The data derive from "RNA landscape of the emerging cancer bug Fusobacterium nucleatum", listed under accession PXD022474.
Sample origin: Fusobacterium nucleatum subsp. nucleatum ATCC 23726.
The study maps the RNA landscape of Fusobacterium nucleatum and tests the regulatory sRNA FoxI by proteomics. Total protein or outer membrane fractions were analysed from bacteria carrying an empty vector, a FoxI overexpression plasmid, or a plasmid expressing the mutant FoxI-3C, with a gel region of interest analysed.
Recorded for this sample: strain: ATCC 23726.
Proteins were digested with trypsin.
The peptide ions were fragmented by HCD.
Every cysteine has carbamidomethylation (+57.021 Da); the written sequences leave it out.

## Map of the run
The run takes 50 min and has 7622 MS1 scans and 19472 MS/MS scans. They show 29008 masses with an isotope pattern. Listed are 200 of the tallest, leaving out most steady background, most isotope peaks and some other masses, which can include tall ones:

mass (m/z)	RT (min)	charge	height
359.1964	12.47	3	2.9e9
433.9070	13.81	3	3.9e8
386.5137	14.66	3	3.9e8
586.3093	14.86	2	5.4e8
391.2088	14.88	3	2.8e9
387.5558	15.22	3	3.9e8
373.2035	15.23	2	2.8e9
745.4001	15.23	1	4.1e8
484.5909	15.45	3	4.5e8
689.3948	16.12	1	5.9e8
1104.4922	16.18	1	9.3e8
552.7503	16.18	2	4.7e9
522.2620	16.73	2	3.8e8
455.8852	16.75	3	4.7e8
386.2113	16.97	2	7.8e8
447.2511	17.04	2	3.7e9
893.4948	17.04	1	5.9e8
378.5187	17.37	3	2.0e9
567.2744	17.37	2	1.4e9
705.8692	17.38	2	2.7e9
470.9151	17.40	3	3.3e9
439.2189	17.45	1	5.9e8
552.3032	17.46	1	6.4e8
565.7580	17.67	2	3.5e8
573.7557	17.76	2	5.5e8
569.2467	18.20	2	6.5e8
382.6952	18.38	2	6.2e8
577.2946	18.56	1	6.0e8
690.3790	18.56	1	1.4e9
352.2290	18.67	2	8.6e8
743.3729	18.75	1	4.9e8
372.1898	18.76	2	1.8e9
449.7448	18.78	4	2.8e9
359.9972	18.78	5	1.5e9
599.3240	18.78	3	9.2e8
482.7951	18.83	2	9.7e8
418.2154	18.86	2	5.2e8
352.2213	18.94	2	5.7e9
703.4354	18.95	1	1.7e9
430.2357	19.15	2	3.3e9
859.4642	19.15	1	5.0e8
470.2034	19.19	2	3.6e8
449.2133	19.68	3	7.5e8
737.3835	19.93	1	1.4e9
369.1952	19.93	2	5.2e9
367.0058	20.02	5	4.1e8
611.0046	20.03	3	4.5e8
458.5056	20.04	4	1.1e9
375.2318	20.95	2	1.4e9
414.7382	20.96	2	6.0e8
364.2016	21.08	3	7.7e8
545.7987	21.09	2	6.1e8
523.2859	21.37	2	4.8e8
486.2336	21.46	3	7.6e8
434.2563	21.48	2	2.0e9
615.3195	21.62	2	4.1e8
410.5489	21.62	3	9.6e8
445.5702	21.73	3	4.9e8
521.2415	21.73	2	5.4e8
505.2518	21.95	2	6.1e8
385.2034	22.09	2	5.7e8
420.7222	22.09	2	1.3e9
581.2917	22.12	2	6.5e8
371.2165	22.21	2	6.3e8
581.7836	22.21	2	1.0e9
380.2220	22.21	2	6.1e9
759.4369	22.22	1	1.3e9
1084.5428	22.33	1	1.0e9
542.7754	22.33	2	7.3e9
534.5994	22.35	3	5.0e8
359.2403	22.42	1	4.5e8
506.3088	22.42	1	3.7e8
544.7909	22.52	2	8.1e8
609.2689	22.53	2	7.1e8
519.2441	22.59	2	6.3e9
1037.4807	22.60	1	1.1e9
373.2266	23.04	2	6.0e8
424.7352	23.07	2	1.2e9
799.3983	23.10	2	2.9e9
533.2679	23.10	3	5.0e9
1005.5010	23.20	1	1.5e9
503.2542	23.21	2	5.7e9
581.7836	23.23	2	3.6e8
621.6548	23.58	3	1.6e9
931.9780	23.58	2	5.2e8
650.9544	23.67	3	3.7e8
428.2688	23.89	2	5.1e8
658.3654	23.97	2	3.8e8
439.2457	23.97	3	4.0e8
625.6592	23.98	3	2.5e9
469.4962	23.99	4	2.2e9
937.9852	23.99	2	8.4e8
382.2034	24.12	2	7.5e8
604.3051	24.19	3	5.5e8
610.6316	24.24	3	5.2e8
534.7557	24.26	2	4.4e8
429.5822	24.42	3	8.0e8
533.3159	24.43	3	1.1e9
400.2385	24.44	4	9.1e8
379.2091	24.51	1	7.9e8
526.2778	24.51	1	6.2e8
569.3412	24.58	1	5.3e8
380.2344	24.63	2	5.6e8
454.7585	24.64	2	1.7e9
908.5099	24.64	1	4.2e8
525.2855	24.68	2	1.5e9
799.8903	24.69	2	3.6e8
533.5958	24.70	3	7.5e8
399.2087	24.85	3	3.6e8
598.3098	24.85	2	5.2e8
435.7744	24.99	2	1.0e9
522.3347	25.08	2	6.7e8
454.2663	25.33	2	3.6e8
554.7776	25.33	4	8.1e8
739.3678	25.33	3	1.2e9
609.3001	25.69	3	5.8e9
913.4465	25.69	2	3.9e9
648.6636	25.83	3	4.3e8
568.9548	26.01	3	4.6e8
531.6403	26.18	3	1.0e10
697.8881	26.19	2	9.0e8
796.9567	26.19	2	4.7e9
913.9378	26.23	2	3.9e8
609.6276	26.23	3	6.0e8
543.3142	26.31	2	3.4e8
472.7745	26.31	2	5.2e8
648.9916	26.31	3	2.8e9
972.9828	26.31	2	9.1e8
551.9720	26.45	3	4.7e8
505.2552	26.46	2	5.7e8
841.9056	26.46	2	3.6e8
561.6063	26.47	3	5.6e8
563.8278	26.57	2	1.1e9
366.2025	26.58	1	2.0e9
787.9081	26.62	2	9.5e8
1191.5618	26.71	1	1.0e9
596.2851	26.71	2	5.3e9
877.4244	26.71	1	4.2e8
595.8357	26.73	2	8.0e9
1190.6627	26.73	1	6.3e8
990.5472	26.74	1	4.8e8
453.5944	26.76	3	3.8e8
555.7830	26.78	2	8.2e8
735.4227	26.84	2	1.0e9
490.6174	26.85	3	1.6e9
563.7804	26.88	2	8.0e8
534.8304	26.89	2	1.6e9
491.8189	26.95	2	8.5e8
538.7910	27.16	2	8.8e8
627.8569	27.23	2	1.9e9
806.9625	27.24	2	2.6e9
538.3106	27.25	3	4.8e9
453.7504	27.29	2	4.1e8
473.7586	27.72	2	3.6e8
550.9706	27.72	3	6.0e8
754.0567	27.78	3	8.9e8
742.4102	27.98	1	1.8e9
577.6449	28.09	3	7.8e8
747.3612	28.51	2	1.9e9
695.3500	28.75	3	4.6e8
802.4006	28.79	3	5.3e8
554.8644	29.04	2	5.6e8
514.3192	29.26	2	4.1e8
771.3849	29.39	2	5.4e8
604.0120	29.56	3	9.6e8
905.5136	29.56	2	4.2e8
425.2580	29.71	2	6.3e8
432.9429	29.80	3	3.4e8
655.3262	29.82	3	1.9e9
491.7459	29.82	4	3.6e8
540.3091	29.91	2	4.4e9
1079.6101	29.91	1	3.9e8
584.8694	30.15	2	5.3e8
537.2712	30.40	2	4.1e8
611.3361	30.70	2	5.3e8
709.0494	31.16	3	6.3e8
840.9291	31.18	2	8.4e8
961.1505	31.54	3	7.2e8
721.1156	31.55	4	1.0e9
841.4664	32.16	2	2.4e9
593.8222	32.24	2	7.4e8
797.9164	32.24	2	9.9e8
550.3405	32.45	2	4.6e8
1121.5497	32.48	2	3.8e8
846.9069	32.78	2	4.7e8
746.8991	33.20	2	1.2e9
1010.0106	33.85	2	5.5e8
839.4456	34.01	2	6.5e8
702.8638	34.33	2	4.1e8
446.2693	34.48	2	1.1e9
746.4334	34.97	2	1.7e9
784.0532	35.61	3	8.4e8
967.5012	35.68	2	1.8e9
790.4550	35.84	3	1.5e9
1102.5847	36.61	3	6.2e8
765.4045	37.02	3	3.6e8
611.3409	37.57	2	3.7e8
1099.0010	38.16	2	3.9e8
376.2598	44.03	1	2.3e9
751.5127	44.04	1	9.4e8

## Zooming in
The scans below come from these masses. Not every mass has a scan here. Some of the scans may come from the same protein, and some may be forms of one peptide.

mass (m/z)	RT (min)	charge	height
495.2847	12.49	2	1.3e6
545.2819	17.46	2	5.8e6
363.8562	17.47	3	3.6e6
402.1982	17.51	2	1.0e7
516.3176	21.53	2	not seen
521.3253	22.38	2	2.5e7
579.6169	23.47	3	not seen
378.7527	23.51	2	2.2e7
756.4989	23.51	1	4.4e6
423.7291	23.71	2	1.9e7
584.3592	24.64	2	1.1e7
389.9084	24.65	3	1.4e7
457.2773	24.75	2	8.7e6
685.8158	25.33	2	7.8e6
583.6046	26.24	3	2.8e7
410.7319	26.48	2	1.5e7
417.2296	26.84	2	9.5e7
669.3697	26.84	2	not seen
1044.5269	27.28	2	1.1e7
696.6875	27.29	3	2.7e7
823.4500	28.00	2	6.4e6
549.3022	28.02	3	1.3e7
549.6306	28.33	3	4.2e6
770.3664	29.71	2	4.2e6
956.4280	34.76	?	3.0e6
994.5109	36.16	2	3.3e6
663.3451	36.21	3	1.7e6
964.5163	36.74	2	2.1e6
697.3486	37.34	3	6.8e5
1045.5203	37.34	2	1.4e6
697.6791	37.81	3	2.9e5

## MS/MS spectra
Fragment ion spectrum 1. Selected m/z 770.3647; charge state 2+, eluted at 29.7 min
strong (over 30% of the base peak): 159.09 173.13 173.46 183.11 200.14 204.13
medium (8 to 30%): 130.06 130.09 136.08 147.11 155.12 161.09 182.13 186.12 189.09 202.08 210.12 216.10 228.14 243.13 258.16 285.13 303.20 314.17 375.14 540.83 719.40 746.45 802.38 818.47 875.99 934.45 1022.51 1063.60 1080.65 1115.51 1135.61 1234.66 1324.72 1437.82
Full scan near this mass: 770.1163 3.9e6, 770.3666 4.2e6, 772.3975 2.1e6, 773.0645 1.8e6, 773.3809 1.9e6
Ion assignments: no assignments
Top hit: no peptide assigned

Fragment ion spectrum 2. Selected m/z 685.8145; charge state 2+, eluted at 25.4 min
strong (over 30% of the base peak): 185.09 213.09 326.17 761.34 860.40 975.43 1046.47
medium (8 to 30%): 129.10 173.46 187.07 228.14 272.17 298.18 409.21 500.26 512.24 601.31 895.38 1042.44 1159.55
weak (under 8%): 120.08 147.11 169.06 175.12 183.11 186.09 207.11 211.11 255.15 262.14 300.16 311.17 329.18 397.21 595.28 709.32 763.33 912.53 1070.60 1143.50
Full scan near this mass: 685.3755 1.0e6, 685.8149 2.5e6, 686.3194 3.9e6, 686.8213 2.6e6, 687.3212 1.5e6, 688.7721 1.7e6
Ion assignments: 147.11 = y1, 262.14 = y2, 409.21 = y3, 595.28 = y5, 709.32 = y6, 895.38 = y8, 1042.44 = y9, 1143.50 = y10, 228.14 = b2, 329.18 = b3, 129.10 = y1-H2O, 211.11 = b2-NH3, 311.17 = b3-H2O, 120.08 = imm. F
Top hit: INTFGENGEFDK
Match probability: 99%
Lower-ranked matches: none
From: Tetratricopeptide repeat protein (HMPREF0397_0107, D5RA72)

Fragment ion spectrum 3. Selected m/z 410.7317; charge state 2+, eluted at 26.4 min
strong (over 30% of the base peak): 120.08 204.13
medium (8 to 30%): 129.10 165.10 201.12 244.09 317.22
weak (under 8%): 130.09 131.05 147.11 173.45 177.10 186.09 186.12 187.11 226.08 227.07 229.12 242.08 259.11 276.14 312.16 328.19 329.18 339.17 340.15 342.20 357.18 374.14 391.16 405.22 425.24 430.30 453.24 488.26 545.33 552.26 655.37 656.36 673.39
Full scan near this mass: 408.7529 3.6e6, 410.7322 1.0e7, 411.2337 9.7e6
Ion assignments: 147.11 = y1, 204.13 = y2, 317.22 = y3, 430.30 = y4, 545.33 = y5, 673.39 = y6, 276.14 = b2, 391.16 = b3, 129.10 = y1-H2O, 130.09 = y1-NH3, 186.12 = y2-H2O, 187.11 = y2-NH3, 655.37 = y6-H2O, 656.36 = y6-NH3, 328.19 = y6-H2O²⁺, 259.11 = b2-NH3, 374.14 = b3-NH3, 201.12 = internal DI-CO, 229.12 = internal DI, 244.09 = internal QD, 342.20 = internal DIL, 357.18 = internal QDI, 120.08 = imm. F
Top hit: FQDILGK
Match probability: 99%
Lower-ranked matches: none
From: Trk system potassium uptake protein TrkA (trkA, D5RB08)

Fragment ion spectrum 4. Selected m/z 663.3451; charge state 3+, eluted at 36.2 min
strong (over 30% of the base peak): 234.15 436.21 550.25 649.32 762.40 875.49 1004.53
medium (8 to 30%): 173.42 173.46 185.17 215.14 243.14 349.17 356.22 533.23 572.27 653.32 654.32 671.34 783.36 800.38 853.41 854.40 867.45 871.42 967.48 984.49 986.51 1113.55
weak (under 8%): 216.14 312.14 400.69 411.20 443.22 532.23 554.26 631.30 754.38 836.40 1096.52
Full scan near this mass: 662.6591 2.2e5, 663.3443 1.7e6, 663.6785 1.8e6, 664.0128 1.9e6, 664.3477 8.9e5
Ion assignments: 234.15 = y2, 349.17 = y3, 436.21 = y4, 550.25 = y5, 649.32 = y6, 762.40 = y7, 875.49 = y8, 1004.53 = y9, 243.14 = b2, 572.27 = b5, 671.34 = b6, 800.38 = b7, 871.42 = b8, 1113.55 = b10, 216.14 = y2-H2O, 532.23 = y5-H2O, 533.23 = y5-NH3, 554.26 = b5-H2O, 654.32 = b6-NH3, 783.36 = b7-NH3, 853.41 = b8-H2O, 854.40 = b8-NH3, 967.48 = b9-NH3, 1096.52 = b10-NH3, 215.14 = a2, 356.22 = internal IEI, 443.22 = internal EAIE
Top hit: LENNTVEAIEILVNSDSK
Match probability: 99%
Lower-ranked matches: none
From: Trk system potassium uptake protein TrkA (trkA, D5RB08)

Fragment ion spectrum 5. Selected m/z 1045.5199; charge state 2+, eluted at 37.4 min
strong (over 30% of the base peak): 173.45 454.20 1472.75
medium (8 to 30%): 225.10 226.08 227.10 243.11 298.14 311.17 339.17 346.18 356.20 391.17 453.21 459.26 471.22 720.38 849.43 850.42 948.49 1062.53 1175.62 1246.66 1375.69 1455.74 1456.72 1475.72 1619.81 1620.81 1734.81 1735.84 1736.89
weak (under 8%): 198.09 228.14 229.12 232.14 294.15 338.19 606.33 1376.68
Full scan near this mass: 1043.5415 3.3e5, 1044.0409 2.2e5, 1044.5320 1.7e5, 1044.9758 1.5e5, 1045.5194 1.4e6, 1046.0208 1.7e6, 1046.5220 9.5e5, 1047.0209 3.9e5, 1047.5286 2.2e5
Ion assignments: 232.14 = y2, 346.18 = y3, 459.26 = y4, 606.33 = y5, 720.38 = y6, 849.43 = y7, 948.49 = y8, 1062.53 = y9, 1175.62 = y10, 1246.66 = y11, 1375.69 = y12, 1472.75 = y13, 1619.81 = y14, 243.11 = b2, 356.20 = b3, 471.22 = b4, 1455.74 = y13-NH3, 225.10 = b2-H2O, 226.08 = b2-NH3, 338.19 = b3-H2O, 339.17 = b3-NH3, 453.21 = b4-H2O, 454.20 = b4-NH3, 227.10 = internal PE, 228.14 = internal NI, 229.12 = internal ID, 298.14 = internal PEA, 1620.81 = y14 isotope
Top hit: QNIDFPEALNVENFLNGR
Match probability: 99%
Lower-ranked matches: none
From: Trk system potassium uptake protein TrkA (trkA, D5RB08)

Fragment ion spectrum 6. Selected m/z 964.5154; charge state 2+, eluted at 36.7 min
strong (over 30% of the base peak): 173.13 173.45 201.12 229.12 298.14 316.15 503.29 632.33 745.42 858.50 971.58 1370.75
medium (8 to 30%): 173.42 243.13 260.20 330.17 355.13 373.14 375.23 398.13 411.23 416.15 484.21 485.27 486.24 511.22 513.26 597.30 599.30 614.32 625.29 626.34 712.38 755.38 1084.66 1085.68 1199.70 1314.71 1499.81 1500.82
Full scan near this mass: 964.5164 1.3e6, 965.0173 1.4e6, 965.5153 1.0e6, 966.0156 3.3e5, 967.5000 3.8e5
Ion assignments: 260.20 = y2, 375.23 = y3, 503.29 = y4, 632.33 = y5, 745.42 = y6, 858.50 = y7, 971.58 = y8, 1084.66 = y9, 1199.70 = y10, 1370.75 = y12, 1499.81 = y13, 229.12 = b2, 316.15 = b3, 485.27 = y4-H2O, 614.32 = y5-H2O, 298.14 = b3-H2O, 411.23 = b4-H2O, 597.30 = b6-H2O, 201.12 = a2, 243.13 = internal LE, 330.17 = internal SLE, 373.14 = internal EQD, 416.15 = internal EGND, 1500.82 = y13 isotope
Top hit: DLSLEGNDIILIEQDIK
Match probability: 99%
Lower-ranked matches: none
From: Trk system potassium uptake protein TrkA (trkA, D5RB08)

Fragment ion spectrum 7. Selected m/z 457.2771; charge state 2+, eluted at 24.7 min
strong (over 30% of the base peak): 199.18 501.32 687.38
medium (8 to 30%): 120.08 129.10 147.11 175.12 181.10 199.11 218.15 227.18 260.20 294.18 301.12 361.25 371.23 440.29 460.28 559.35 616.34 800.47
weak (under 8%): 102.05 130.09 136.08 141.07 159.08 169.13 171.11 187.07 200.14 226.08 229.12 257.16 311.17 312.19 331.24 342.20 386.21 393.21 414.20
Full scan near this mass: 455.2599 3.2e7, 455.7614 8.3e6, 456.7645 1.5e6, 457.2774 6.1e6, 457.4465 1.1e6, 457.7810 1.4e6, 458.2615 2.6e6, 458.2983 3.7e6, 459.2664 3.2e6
Ion assignments: 175.12 = y1, 501.32 = y4, 616.34 = y5, 687.38 = y6, 800.47 = y7, 227.18 = b2, 257.16 = y2-NH3, 199.18 = a2, 159.08 = internal AD-CO, 187.07 = internal AD, 301.12 = internal ADN, 414.20 = internal IADN
Top hit: IIADNIVR
Match probability: 99%
Lower-ranked matches: none
From: Trk system potassium uptake protein TrkA (trkA, D5RB08)

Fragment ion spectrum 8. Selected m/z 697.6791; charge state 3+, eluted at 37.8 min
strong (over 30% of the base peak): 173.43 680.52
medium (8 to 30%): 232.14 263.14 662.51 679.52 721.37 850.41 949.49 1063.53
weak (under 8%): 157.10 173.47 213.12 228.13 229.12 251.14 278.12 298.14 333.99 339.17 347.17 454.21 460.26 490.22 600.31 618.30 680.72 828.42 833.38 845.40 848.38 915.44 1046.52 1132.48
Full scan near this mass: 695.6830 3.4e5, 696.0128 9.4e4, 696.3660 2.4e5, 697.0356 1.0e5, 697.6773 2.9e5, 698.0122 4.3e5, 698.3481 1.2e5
Ion assignments: 232.14 = y2, 347.17 = y3, 460.26 = y4, 721.37 = y6, 850.41 = y7, 949.49 = y8, 1063.53 = y9, 618.30 = b5, 915.44 = b8, 833.38 = y7-NH3, 1046.52 = y9-NH3, 339.17 = b3-NH3
Top hit: QNIDFPEALNVENFLDGR
Match probability: 80%
Lower-ranked matches: QNIDFPEALNVENFLN[Deamidated]GR - 10%
The evidence is split between these peptides.
From: Trk system potassium uptake protein TrkA (trkA, D5RB08) (or a close relative), if the peptide is right

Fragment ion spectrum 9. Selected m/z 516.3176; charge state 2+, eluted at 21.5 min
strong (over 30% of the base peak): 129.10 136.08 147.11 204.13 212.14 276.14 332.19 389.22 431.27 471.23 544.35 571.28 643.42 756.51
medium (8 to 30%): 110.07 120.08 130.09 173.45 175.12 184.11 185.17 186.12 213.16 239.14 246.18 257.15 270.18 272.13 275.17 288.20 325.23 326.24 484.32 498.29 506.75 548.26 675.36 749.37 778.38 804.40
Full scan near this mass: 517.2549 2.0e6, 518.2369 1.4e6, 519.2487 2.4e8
Ion assignments: 147.11 = y1, 204.13 = y2, 275.17 = y3, 332.19 = y4, 431.27 = y5, 544.35 = y6, 643.42 = y7, 756.51 = y8, 276.14 = b2, 389.22 = b3, 129.10 = y1-H2O, 130.09 = y1-NH3, 186.12 = y2-H2O, 212.14 = b2-CH4SO, 325.23 = b3-CH4SO, 484.32 = precursor-CH4SO²⁺, 270.18 = internal IVG, 326.24 = internal IVI
Top hit: M[Oxidation]KIVIVGAGK
Match probability: 99%
Lower-ranked matches: none
From: Trk system potassium uptake protein TrkA (trkA, D5RB08)

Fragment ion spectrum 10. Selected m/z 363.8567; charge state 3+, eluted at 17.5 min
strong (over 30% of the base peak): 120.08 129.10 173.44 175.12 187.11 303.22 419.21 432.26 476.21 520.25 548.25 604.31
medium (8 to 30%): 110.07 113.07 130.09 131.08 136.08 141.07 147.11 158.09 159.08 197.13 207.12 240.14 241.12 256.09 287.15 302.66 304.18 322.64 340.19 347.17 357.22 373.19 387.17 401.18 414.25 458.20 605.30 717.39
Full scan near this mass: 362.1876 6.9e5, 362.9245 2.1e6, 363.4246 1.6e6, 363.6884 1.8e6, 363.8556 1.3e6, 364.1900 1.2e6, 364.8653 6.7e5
Ion assignments: 175.12 = y1, 347.17 = y3, 476.21 = y4, 604.31 = y5, 302.66 = y5²⁺, 717.39 = y6, 159.08 = b2, 158.09 = y1-NH3, 458.20 = y4-H2O, 141.07 = b2-H2O, 256.09 = b3-H2O, 131.08 = a2
Top hit: GTDVIKEGDR
Match probability: 99%
Lower-ranked matches: none
From: Trk system potassium uptake protein TrkA (trkA, D5RB08)

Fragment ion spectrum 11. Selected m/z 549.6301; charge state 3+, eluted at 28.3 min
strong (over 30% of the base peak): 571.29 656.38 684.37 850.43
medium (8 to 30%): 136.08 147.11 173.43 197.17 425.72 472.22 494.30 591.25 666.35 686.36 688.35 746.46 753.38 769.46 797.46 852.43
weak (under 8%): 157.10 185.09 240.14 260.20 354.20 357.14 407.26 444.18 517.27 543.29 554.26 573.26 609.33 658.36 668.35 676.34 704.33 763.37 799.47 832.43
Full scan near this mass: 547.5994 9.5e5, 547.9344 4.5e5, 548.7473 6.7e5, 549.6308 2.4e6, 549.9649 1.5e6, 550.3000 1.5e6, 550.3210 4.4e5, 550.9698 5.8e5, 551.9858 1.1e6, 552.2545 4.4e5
Ion assignments: 147.11 = y1, 260.20 = y2, 407.26 = y3, 494.30 = y4, 609.33 = y5, 666.35 = y6, 753.38 = y7, 850.43 = y8, 425.72 = y8²⁺, 472.22 = b4, 571.29 = b5, 684.37 = b6, 797.46 = b7, 832.43 = y8-H2O, 554.26 = b5-NH3, 543.29 = a5, 656.38 = a6, 769.46 = a7, 157.10 = internal PS-CO, 185.09 = internal PS, 357.14 = internal PSGN[Deamidated], 591.25 = internal PSGN[Deamidated]SF
Top hit: RGEEVIIPSGN[Deamidated]SFIK
Match probability: 99%
Lower-ranked matches: none
From: Trk system potassium uptake protein TrkA (trkA, D5RB08)

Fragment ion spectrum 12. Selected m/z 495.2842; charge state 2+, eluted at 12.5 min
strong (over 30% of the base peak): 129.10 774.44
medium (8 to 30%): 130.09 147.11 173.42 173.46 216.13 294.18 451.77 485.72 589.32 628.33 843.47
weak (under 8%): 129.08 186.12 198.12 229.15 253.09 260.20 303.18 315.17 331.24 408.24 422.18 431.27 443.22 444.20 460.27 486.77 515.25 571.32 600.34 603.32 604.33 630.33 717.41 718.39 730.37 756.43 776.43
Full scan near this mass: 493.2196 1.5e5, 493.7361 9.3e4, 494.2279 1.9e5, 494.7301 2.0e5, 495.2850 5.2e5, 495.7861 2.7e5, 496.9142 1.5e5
Ion assignments: 147.11 = y1, 260.20 = y2, 331.24 = y3, 460.27 = y4, 589.32 = y5, 717.41 = y6, 774.44 = y7, 451.77 = y8²⁺, 216.13 = b2, 730.37 = b7, 843.47 = b8, 129.10 = y1-H2O, 130.09 = y1-NH3, 571.32 = y5-H2O, 756.43 = y7-H2O, 198.12 = b2-H2O, 486.77 = precursor-NH3²⁺, 186.12 = internal KG
Top hit: SKGKEEALK
Match probability: 99%
Lower-ranked matches: none
From: Tetratricopeptide repeat protein (HMPREF0397_0107, D5RA72)

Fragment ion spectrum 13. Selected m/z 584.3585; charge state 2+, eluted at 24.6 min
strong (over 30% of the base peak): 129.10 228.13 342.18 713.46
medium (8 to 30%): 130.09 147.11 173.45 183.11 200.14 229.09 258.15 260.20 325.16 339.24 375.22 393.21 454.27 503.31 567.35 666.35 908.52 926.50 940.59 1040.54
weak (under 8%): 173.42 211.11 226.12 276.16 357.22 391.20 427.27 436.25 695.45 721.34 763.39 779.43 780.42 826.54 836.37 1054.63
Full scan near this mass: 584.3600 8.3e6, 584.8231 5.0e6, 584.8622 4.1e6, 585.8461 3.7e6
Ion assignments: 147.11 = y1, 260.20 = y2, 375.22 = y3, 713.46 = y6, 826.54 = y7, 940.59 = y8, 1054.63 = y9, 228.13 = b2, 342.18 = b3, 908.52 = b8, 129.10 = y1-H2O, 130.09 = y1-NH3, 357.22 = y3-H2O, 695.45 = y6-H2O, 211.11 = b2-NH3, 325.16 = b3-NH3, 200.14 = a2, 229.09 = internal NN, 339.24 = internal PLK, 454.27 = internal PLKD, 567.35 = internal PLKDL
Top hit: INNIPLKDLK
Match probability: 99%
Lower-ranked matches: none
From: Trk system potassium uptake protein TrkA (trkA, D5RB08)
Another precursor seems to contribute: KNFIYNIEK (2+, m/z 584.82): 276.16 = y2, 666.35 = y5, 779.43 = y6, 926.50 = y7, 1040.54 = y8

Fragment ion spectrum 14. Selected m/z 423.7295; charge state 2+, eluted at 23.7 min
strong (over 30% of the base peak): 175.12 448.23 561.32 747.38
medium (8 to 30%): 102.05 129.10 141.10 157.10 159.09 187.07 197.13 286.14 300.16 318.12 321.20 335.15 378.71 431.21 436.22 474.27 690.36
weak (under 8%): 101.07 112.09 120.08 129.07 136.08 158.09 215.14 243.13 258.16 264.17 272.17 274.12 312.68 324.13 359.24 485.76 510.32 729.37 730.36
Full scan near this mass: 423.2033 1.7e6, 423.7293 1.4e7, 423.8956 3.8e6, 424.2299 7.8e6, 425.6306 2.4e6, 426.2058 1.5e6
Ion assignments: 175.12 = y1, 335.15 = y2, 448.23 = y3, 561.32 = y4, 690.36 = y5, 747.38 = y6, 157.10 = b2, 286.14 = b3, 158.09 = y1-NH3, 318.12 = y2-NH3, 431.21 = y3-NH3, 729.37 = y6-H2O, 730.36 = y6-NH3, 129.10 = a2, 187.07 = internal GE, 215.14 = internal EL-CO, 243.13 = internal EL, 274.12 = internal LC, 300.16 = internal GEL, 102.05 = imm. E, 112.09 = imm. R-NH3
Top hit: VGELLCR
Match probability: 99%
Lower-ranked matches: none
From: Trk system potassium uptake protein TrkA (trkA, D5RB08)

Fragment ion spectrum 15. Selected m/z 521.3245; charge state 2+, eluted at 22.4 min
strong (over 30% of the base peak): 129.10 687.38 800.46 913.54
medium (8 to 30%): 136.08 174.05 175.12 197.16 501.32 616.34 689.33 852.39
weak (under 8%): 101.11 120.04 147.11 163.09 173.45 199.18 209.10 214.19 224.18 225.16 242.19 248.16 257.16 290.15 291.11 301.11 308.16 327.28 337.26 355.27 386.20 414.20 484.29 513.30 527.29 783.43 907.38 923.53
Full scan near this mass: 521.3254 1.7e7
Relative to scan 7, the neutral mass is about 128.09 Da heavier. Recurring here: scan 7's y1, y4, y5, y6 and y7. Shifted by that mass: scan 7's b2 to 355.27 (b3 here).
Ion assignments: 175.12 = y1, 501.32 = y4, 616.34 = y5, 687.38 = y6, 800.46 = y7, 913.54 = y8, 242.19 = b2, 355.27 = b3, 257.16 = y2-NH3, 484.29 = y4-NH3, 783.43 = y7-NH3, 224.18 = b2-H2O, 225.16 = b2-NH3, 337.26 = b3-H2O, 101.11 = a1, 214.19 = a2, 327.28 = a3, 414.20 = internal IADN
Top hit: KIIADNIVR
Match probability: 99%
Lower-ranked matches: none
From: Trk system potassium uptake protein TrkA (trkA, D5RB08)

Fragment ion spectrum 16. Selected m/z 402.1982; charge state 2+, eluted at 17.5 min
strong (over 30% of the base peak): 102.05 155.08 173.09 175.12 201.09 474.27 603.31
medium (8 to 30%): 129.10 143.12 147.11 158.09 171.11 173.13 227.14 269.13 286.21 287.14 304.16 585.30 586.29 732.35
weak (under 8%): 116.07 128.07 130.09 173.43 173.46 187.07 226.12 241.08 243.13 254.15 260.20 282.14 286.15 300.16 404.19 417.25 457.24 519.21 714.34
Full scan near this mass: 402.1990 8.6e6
Ion assignments: 175.12 = y1, 304.16 = y2, 417.25 = y3, 474.27 = y4, 603.31 = y5, 732.35 = y6, 201.09 = b2, 158.09 = y1-NH3, 286.15 = y2-H2O, 287.14 = y2-NH3, 457.24 = y4-NH3, 585.30 = y5-H2O, 714.34 = y6-H2O, 173.09 = a2, 143.12 = internal GL-CO, 171.11 = internal GL, 187.07 = internal EG, 243.13 = internal LE, 282.14 = internal EGL-H2O, 300.16 = internal EGL, 102.05 = imm. E
Top hit: AEEGLER
Match probability: 99%
Lower-ranked matches: none
From: Tetratricopeptide repeat protein (HMPREF0397_0107, D5RA72)

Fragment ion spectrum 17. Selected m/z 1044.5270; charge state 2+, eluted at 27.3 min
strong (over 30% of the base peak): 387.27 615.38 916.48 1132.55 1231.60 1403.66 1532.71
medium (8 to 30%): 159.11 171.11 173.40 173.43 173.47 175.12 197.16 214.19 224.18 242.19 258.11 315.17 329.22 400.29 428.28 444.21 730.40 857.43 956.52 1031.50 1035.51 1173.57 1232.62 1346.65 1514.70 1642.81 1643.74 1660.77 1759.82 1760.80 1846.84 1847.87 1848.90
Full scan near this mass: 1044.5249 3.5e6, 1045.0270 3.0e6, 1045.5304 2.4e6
Ion assignments: 175.12 = y1, 387.27 = y3, 615.38 = y5, 730.40 = y6, 916.48 = y8, 1031.50 = y9, 1132.55 = y10, 1231.60 = y11, 1346.65 = y12, 1403.66 = y13, 1532.71 = y14, 1660.77 = y15, 1759.82 = y16, 1846.84 = y17, 242.19 = b2, 329.22 = b3, 428.28 = b4, 857.43 = b8, 1514.70 = y14-H2O, 1643.74 = y15-NH3, 224.18 = b2-H2O, 214.19 = a2, 400.29 = a4, 1035.51 = precursor-H2O²⁺, 315.17 = internal SVQ, 444.21 = internal SVQE
Top hit: KISVQEGDVTDGEDLDLVR
Match probability: 99%
Lower-ranked matches: none
From: Tetratricopeptide repeat protein (HMPREF0397_0107, D5RA72)

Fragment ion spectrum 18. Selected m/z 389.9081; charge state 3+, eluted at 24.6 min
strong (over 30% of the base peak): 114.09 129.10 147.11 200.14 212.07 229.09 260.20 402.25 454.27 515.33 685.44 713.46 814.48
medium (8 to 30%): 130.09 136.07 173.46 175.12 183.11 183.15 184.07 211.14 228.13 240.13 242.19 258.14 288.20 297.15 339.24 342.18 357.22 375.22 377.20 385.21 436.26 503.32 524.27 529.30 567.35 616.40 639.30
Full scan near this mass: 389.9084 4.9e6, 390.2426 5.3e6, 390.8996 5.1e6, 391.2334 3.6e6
The same neutral mass as scan 13, at another charge and at about the same time. The peaks in common include that scan's b2, b3, y1, y2, y3 and y6.
Ion assignments: 147.11 = y1, 260.20 = y2, 375.22 = y3, 503.32 = y4, 616.40 = y5, 713.46 = y6, 228.13 = b2, 342.18 = b3, 129.10 = y1-H2O, 130.09 = y1-NH3, 242.19 = y2-H2O, 357.22 = y3-H2O, 200.14 = a2, 454.27 = internal PLKD, 567.35 = internal PLKDL
Top hit: INNIPLKDLK
Match probability: 99%
Lower-ranked matches: none
From: Trk system potassium uptake protein TrkA (trkA, D5RB08)

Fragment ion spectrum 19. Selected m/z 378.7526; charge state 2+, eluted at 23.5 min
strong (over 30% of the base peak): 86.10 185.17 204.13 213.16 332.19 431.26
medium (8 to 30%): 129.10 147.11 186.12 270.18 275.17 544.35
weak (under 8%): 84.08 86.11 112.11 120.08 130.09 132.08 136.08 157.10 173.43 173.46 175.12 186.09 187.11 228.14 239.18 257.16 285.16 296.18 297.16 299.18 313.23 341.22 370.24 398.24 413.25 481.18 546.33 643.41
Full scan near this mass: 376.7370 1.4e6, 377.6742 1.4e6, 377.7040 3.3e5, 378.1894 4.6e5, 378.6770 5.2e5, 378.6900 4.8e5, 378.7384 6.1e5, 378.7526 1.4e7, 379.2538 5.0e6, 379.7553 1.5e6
Compared with scan 9, this peptide measures about 275.13 Da lighter. The peaks in common include that scan's y1, y2, y3, y4, y5, y6 and y7.
Ion assignments: 147.11 = y1, 204.13 = y2, 275.17 = y3, 332.19 = y4, 431.26 = y5, 544.35 = y6, 643.41 = y7, 213.16 = b2, 129.10 = y1-H2O, 130.09 = y1-NH3, 186.12 = y2-H2O, 187.11 = y2-NH3, 257.16 = y3-H2O, 185.17 = a2, 370.24 = precursor-NH3²⁺, 157.10 = internal VG, 186.09 = internal GAG, 228.14 = internal VGA, 270.18 = internal IVG, 285.16 = internal VGAG, 341.22 = internal IVGA, 84.08 = imm. K-NH3, 86.10 = imm. L/I
Top hit: IVIVGAGK
Match probability: 99%
Lower-ranked matches: none
From: Trk system potassium uptake protein TrkA (trkA, D5RB08)

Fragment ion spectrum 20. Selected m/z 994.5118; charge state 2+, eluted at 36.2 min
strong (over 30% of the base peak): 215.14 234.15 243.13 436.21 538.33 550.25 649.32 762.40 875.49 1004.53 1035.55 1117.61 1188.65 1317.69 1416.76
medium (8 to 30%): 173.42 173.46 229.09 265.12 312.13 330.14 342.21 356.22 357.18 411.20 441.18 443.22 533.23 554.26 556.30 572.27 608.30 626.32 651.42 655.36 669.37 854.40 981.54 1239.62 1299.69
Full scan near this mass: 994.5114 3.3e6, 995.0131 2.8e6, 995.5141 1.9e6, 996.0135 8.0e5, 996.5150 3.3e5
The same neutral mass as scan 4, in a different charge state and at about the same time. The peaks in common include scan 4's b5, y2, y4, y5, y6, y7, y8 and y9.
Ion assignments: 234.15 = y2, 436.21 = y4, 550.25 = y5, 649.32 = y6, 762.40 = y7, 875.49 = y8, 1004.53 = y9, 1117.61 = y10, 1188.65 = y11, 1317.69 = y12, 1416.76 = y13, 243.13 = b2, 357.18 = b3, 572.27 = b5, 533.23 = y5-NH3, 1299.69 = y12-H2O, 554.26 = b5-H2O, 854.40 = b8-NH3, 215.14 = a2, 229.09 = internal NN, 330.14 = internal NNT, 356.22 = internal IEI
Top hit: LENNTVEAIEILVNSDSK
Match probability: 99%
Lower-ranked matches: none
From: Trk system potassium uptake protein TrkA (trkA, D5RB08)

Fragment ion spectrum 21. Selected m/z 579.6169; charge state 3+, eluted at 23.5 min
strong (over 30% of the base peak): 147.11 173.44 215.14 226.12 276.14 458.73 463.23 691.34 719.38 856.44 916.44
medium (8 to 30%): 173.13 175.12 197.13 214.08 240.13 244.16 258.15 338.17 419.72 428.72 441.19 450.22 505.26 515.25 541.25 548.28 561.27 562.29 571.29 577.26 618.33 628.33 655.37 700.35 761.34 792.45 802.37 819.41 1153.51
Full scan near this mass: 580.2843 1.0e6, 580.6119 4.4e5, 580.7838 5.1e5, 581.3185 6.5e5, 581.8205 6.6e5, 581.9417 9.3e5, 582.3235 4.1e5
Ion assignments: no assignments
Top hit: no confident match

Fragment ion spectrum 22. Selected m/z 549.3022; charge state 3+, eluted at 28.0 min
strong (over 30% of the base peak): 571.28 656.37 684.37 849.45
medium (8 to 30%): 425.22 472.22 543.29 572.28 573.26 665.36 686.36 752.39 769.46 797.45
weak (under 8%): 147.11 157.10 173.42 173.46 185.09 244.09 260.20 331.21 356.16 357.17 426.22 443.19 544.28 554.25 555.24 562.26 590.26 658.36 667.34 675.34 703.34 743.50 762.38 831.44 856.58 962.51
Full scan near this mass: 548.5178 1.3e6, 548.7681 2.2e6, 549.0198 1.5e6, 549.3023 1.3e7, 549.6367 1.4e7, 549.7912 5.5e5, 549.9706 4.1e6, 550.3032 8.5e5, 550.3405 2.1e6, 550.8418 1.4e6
Compared with scan 11, this peptide measures about 0.98 Da lighter. Recurring here: that scan's b4, b5, b6, b7, y1 and y2. Moved by the same mass, divided by the ion's charge: scan 11's y6 to 665.36, y7 to 752.39, y8 to 849.45, y8²⁺ to 425.22.
Ion assignments: 147.11 = y1, 260.20 = y2, 665.36 = y6, 752.39 = y7, 849.45 = y8, 425.22 = y8²⁺, 472.22 = b4, 571.28 = b5, 684.37 = b6, 797.45 = b7, 831.44 = y8-H2O, 554.25 = b5-NH3, 667.34 = b6-NH3, 543.29 = a5, 656.37 = a6, 769.46 = a7, 157.10 = internal PS-CO, 185.09 = internal PS, 356.16 = internal PSGN, 443.19 = internal PSGNS, 590.26 = internal PSGNSF
Top hit: RGEEVIIPSGNSFIK
Match probability: 99%
Lower-ranked matches: none
From: Trk system potassium uptake protein TrkA (trkA, D5RB08)

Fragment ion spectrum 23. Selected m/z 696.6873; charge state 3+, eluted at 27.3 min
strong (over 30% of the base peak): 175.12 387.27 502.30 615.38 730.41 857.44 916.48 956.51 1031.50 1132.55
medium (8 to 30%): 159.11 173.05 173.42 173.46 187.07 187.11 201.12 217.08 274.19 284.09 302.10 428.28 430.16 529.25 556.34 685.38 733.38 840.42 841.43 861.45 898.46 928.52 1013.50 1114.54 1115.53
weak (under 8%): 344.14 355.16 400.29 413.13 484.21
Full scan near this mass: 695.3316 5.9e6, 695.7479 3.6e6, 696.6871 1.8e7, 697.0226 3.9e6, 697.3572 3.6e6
The same neutral mass as scan 17, at another charge and at about the same time. Recurring here: scan 17's b8, y1, y3, y5, y6, y8, y9 and y10.
Ion assignments: 175.12 = y1, 274.19 = y2, 387.27 = y3, 502.30 = y4, 615.38 = y5, 730.41 = y6, 916.48 = y8, 1031.50 = y9, 1132.55 = y10, 428.28 = b4, 556.34 = b5, 857.44 = b8, 956.51 = b9, 898.46 = y8-H2O, 1114.54 = y10-H2O, 1115.53 = y10-NH3, 840.42 = b8-NH3, 400.29 = a4, 159.11 = internal SV-CO, 173.05 = internal GD, 187.07 = internal EG, 187.11 = internal SV, 201.12 = internal IS, 217.08 = internal TD, 284.09 = internal EGD-H2O, 302.10 = internal EGD, 344.14 = internal DLD, 430.16 = internal QEGD
Top hit: KISVQEGDVTDGEDLDLVR
Match probability: 99%
Lower-ranked matches: none
From: Tetratricopeptide repeat protein (HMPREF0397_0107, D5RA72)

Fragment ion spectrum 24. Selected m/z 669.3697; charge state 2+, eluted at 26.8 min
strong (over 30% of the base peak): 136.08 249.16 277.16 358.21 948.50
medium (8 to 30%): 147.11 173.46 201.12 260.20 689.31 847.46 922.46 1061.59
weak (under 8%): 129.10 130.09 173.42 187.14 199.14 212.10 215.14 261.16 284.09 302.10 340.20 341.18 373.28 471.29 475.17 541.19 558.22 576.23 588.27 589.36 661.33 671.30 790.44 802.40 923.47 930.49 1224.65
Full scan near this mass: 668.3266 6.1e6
Ion assignments: 147.11 = y1, 260.20 = y2, 373.28 = y3, 589.36 = y5, 790.44 = y7, 847.46 = y8, 948.50 = y9, 1061.59 = y10, 1224.65 = y11, 277.16 = b2, 129.10 = y1-H2O, 130.09 = y1-NH3, 930.49 = y9-H2O, 249.16 = a2, 187.14 = internal IT-CO, 215.14 = internal IT, 136.08 = imm. Y
Top hit: IYITGSNSEIIK
Match probability: 99%
Lower-ranked matches: none
From: Trk system potassium uptake protein TrkA (trkA, D5RB08)

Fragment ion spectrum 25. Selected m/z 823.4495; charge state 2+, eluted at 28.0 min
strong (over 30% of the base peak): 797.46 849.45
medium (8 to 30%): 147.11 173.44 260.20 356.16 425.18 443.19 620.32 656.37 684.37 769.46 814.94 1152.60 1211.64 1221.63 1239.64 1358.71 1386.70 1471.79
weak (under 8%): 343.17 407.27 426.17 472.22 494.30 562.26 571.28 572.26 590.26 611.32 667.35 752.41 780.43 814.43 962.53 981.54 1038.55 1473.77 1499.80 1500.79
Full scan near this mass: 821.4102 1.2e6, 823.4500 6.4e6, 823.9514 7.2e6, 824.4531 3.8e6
The same neutral mass as scan 22, at another charge and at about the same time. Recurring here: that scan's b4, b5, b6, b7, y1, y2 and y8.
Ion assignments: 147.11 = y1, 260.20 = y2, 407.27 = y3, 494.30 = y4, 849.45 = y8, 962.53 = y9, 343.17 = b3, 472.22 = b4, 571.28 = b5, 684.37 = b6, 797.46 = b7, 981.54 = b9, 1038.55 = b10, 1152.60 = b11, 1239.64 = b12, 620.32 = b12²⁺, 1386.70 = b13, 1499.80 = b14, 1471.79 = y14-H2O, 667.35 = b6-NH3, 780.43 = b7-NH3, 1221.63 = b12-H2O, 611.32 = b12-H2O²⁺, 656.37 = a6, 769.46 = a7, 1211.64 = a12, 1358.71 = a13, 814.94 = precursor-NH3²⁺, 356.16 = internal PSGN, 443.19 = internal PSGNS, 590.26 = internal PSGNSF, 1500.79 = b14 isotope
Top hit: RGEEVIIPSGNSFIK
Match probability: 99%
Lower-ranked matches: none
From: Trk system potassium uptake protein TrkA (trkA, D5RB08)

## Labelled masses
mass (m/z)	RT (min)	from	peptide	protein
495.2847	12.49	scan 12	SKGKEEALK	Tetratricopeptide repeat protein (D5RA72)
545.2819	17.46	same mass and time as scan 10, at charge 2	GTDVIKEGDR	trkA
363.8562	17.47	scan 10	GTDVIKEGDR	trkA
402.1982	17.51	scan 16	AEEGLER	Tetratricopeptide repeat protein (D5RA72)
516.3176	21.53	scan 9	M[Oxidation]KIVIVGAGK	trkA
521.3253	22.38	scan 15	KIIADNIVR	trkA
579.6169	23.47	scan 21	unknown	-
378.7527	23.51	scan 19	IVIVGAGK	trkA
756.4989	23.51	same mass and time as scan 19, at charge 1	IVIVGAGK	trkA
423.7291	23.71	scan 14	VGELLCR	trkA
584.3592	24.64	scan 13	INNIPLKDLK	trkA
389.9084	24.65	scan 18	INNIPLKDLK	trkA
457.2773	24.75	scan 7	IIADNIVR	trkA
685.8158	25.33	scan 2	INTFGENGEFDK	Tetratricopeptide repeat protein (D5RA72)
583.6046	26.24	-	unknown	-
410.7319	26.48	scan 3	FQDILGK	trkA
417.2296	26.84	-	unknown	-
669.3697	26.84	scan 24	IYITGSNSEIIK	trkA
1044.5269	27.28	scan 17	KISVQEGDVTDGEDLDLVR	Tetratricopeptide repeat protein (D5RA72)
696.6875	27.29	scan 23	KISVQEGDVTDGEDLDLVR	Tetratricopeptide repeat protein (D5RA72)
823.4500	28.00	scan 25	RGEEVIIPSGNSFIK	trkA
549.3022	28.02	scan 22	RGEEVIIPSGNSFIK	trkA
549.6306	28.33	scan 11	RGEEVIIPSGN[Deamidated]SFIK	trkA
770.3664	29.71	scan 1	unknown	-
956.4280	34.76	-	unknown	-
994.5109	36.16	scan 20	LENNTVEAIEILVNSDSK	trkA
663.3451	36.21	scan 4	LENNTVEAIEILVNSDSK	trkA
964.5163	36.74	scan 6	DLSLEGNDIILIEQDIK	trkA
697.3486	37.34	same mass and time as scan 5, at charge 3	QNIDFPEALNVENFLNGR	trkA
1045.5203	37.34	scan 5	QNIDFPEALNVENFLNGR	trkA
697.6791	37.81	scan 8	QNIDFPEALNVENFLDGR (uncertain)	trkA (or a close relative), if the peptide is right

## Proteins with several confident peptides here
- Scans 2, 12, 16, 17 and 23: 4 peptides of Tetratricopeptide repeat protein (HMPREF0397_0107, D5RA72). These scans cover residues 9-20, 124-130, 197-205 and 280-298 of its 345 residues.
- Scans 3, 4, 5, 6, 7, 9, 10, 11, 13, 14, 15, 18, 19, 20, 22, 24 and 25: 13 peptides of Trk system potassium uptake protein TrkA (trkA, D5RB08). These scans cover residues 1-34, 132-149, 186-200, 205-223, 349-357, 376-403 and 424-433 of its 452 residues. Scan 8 may belong here too.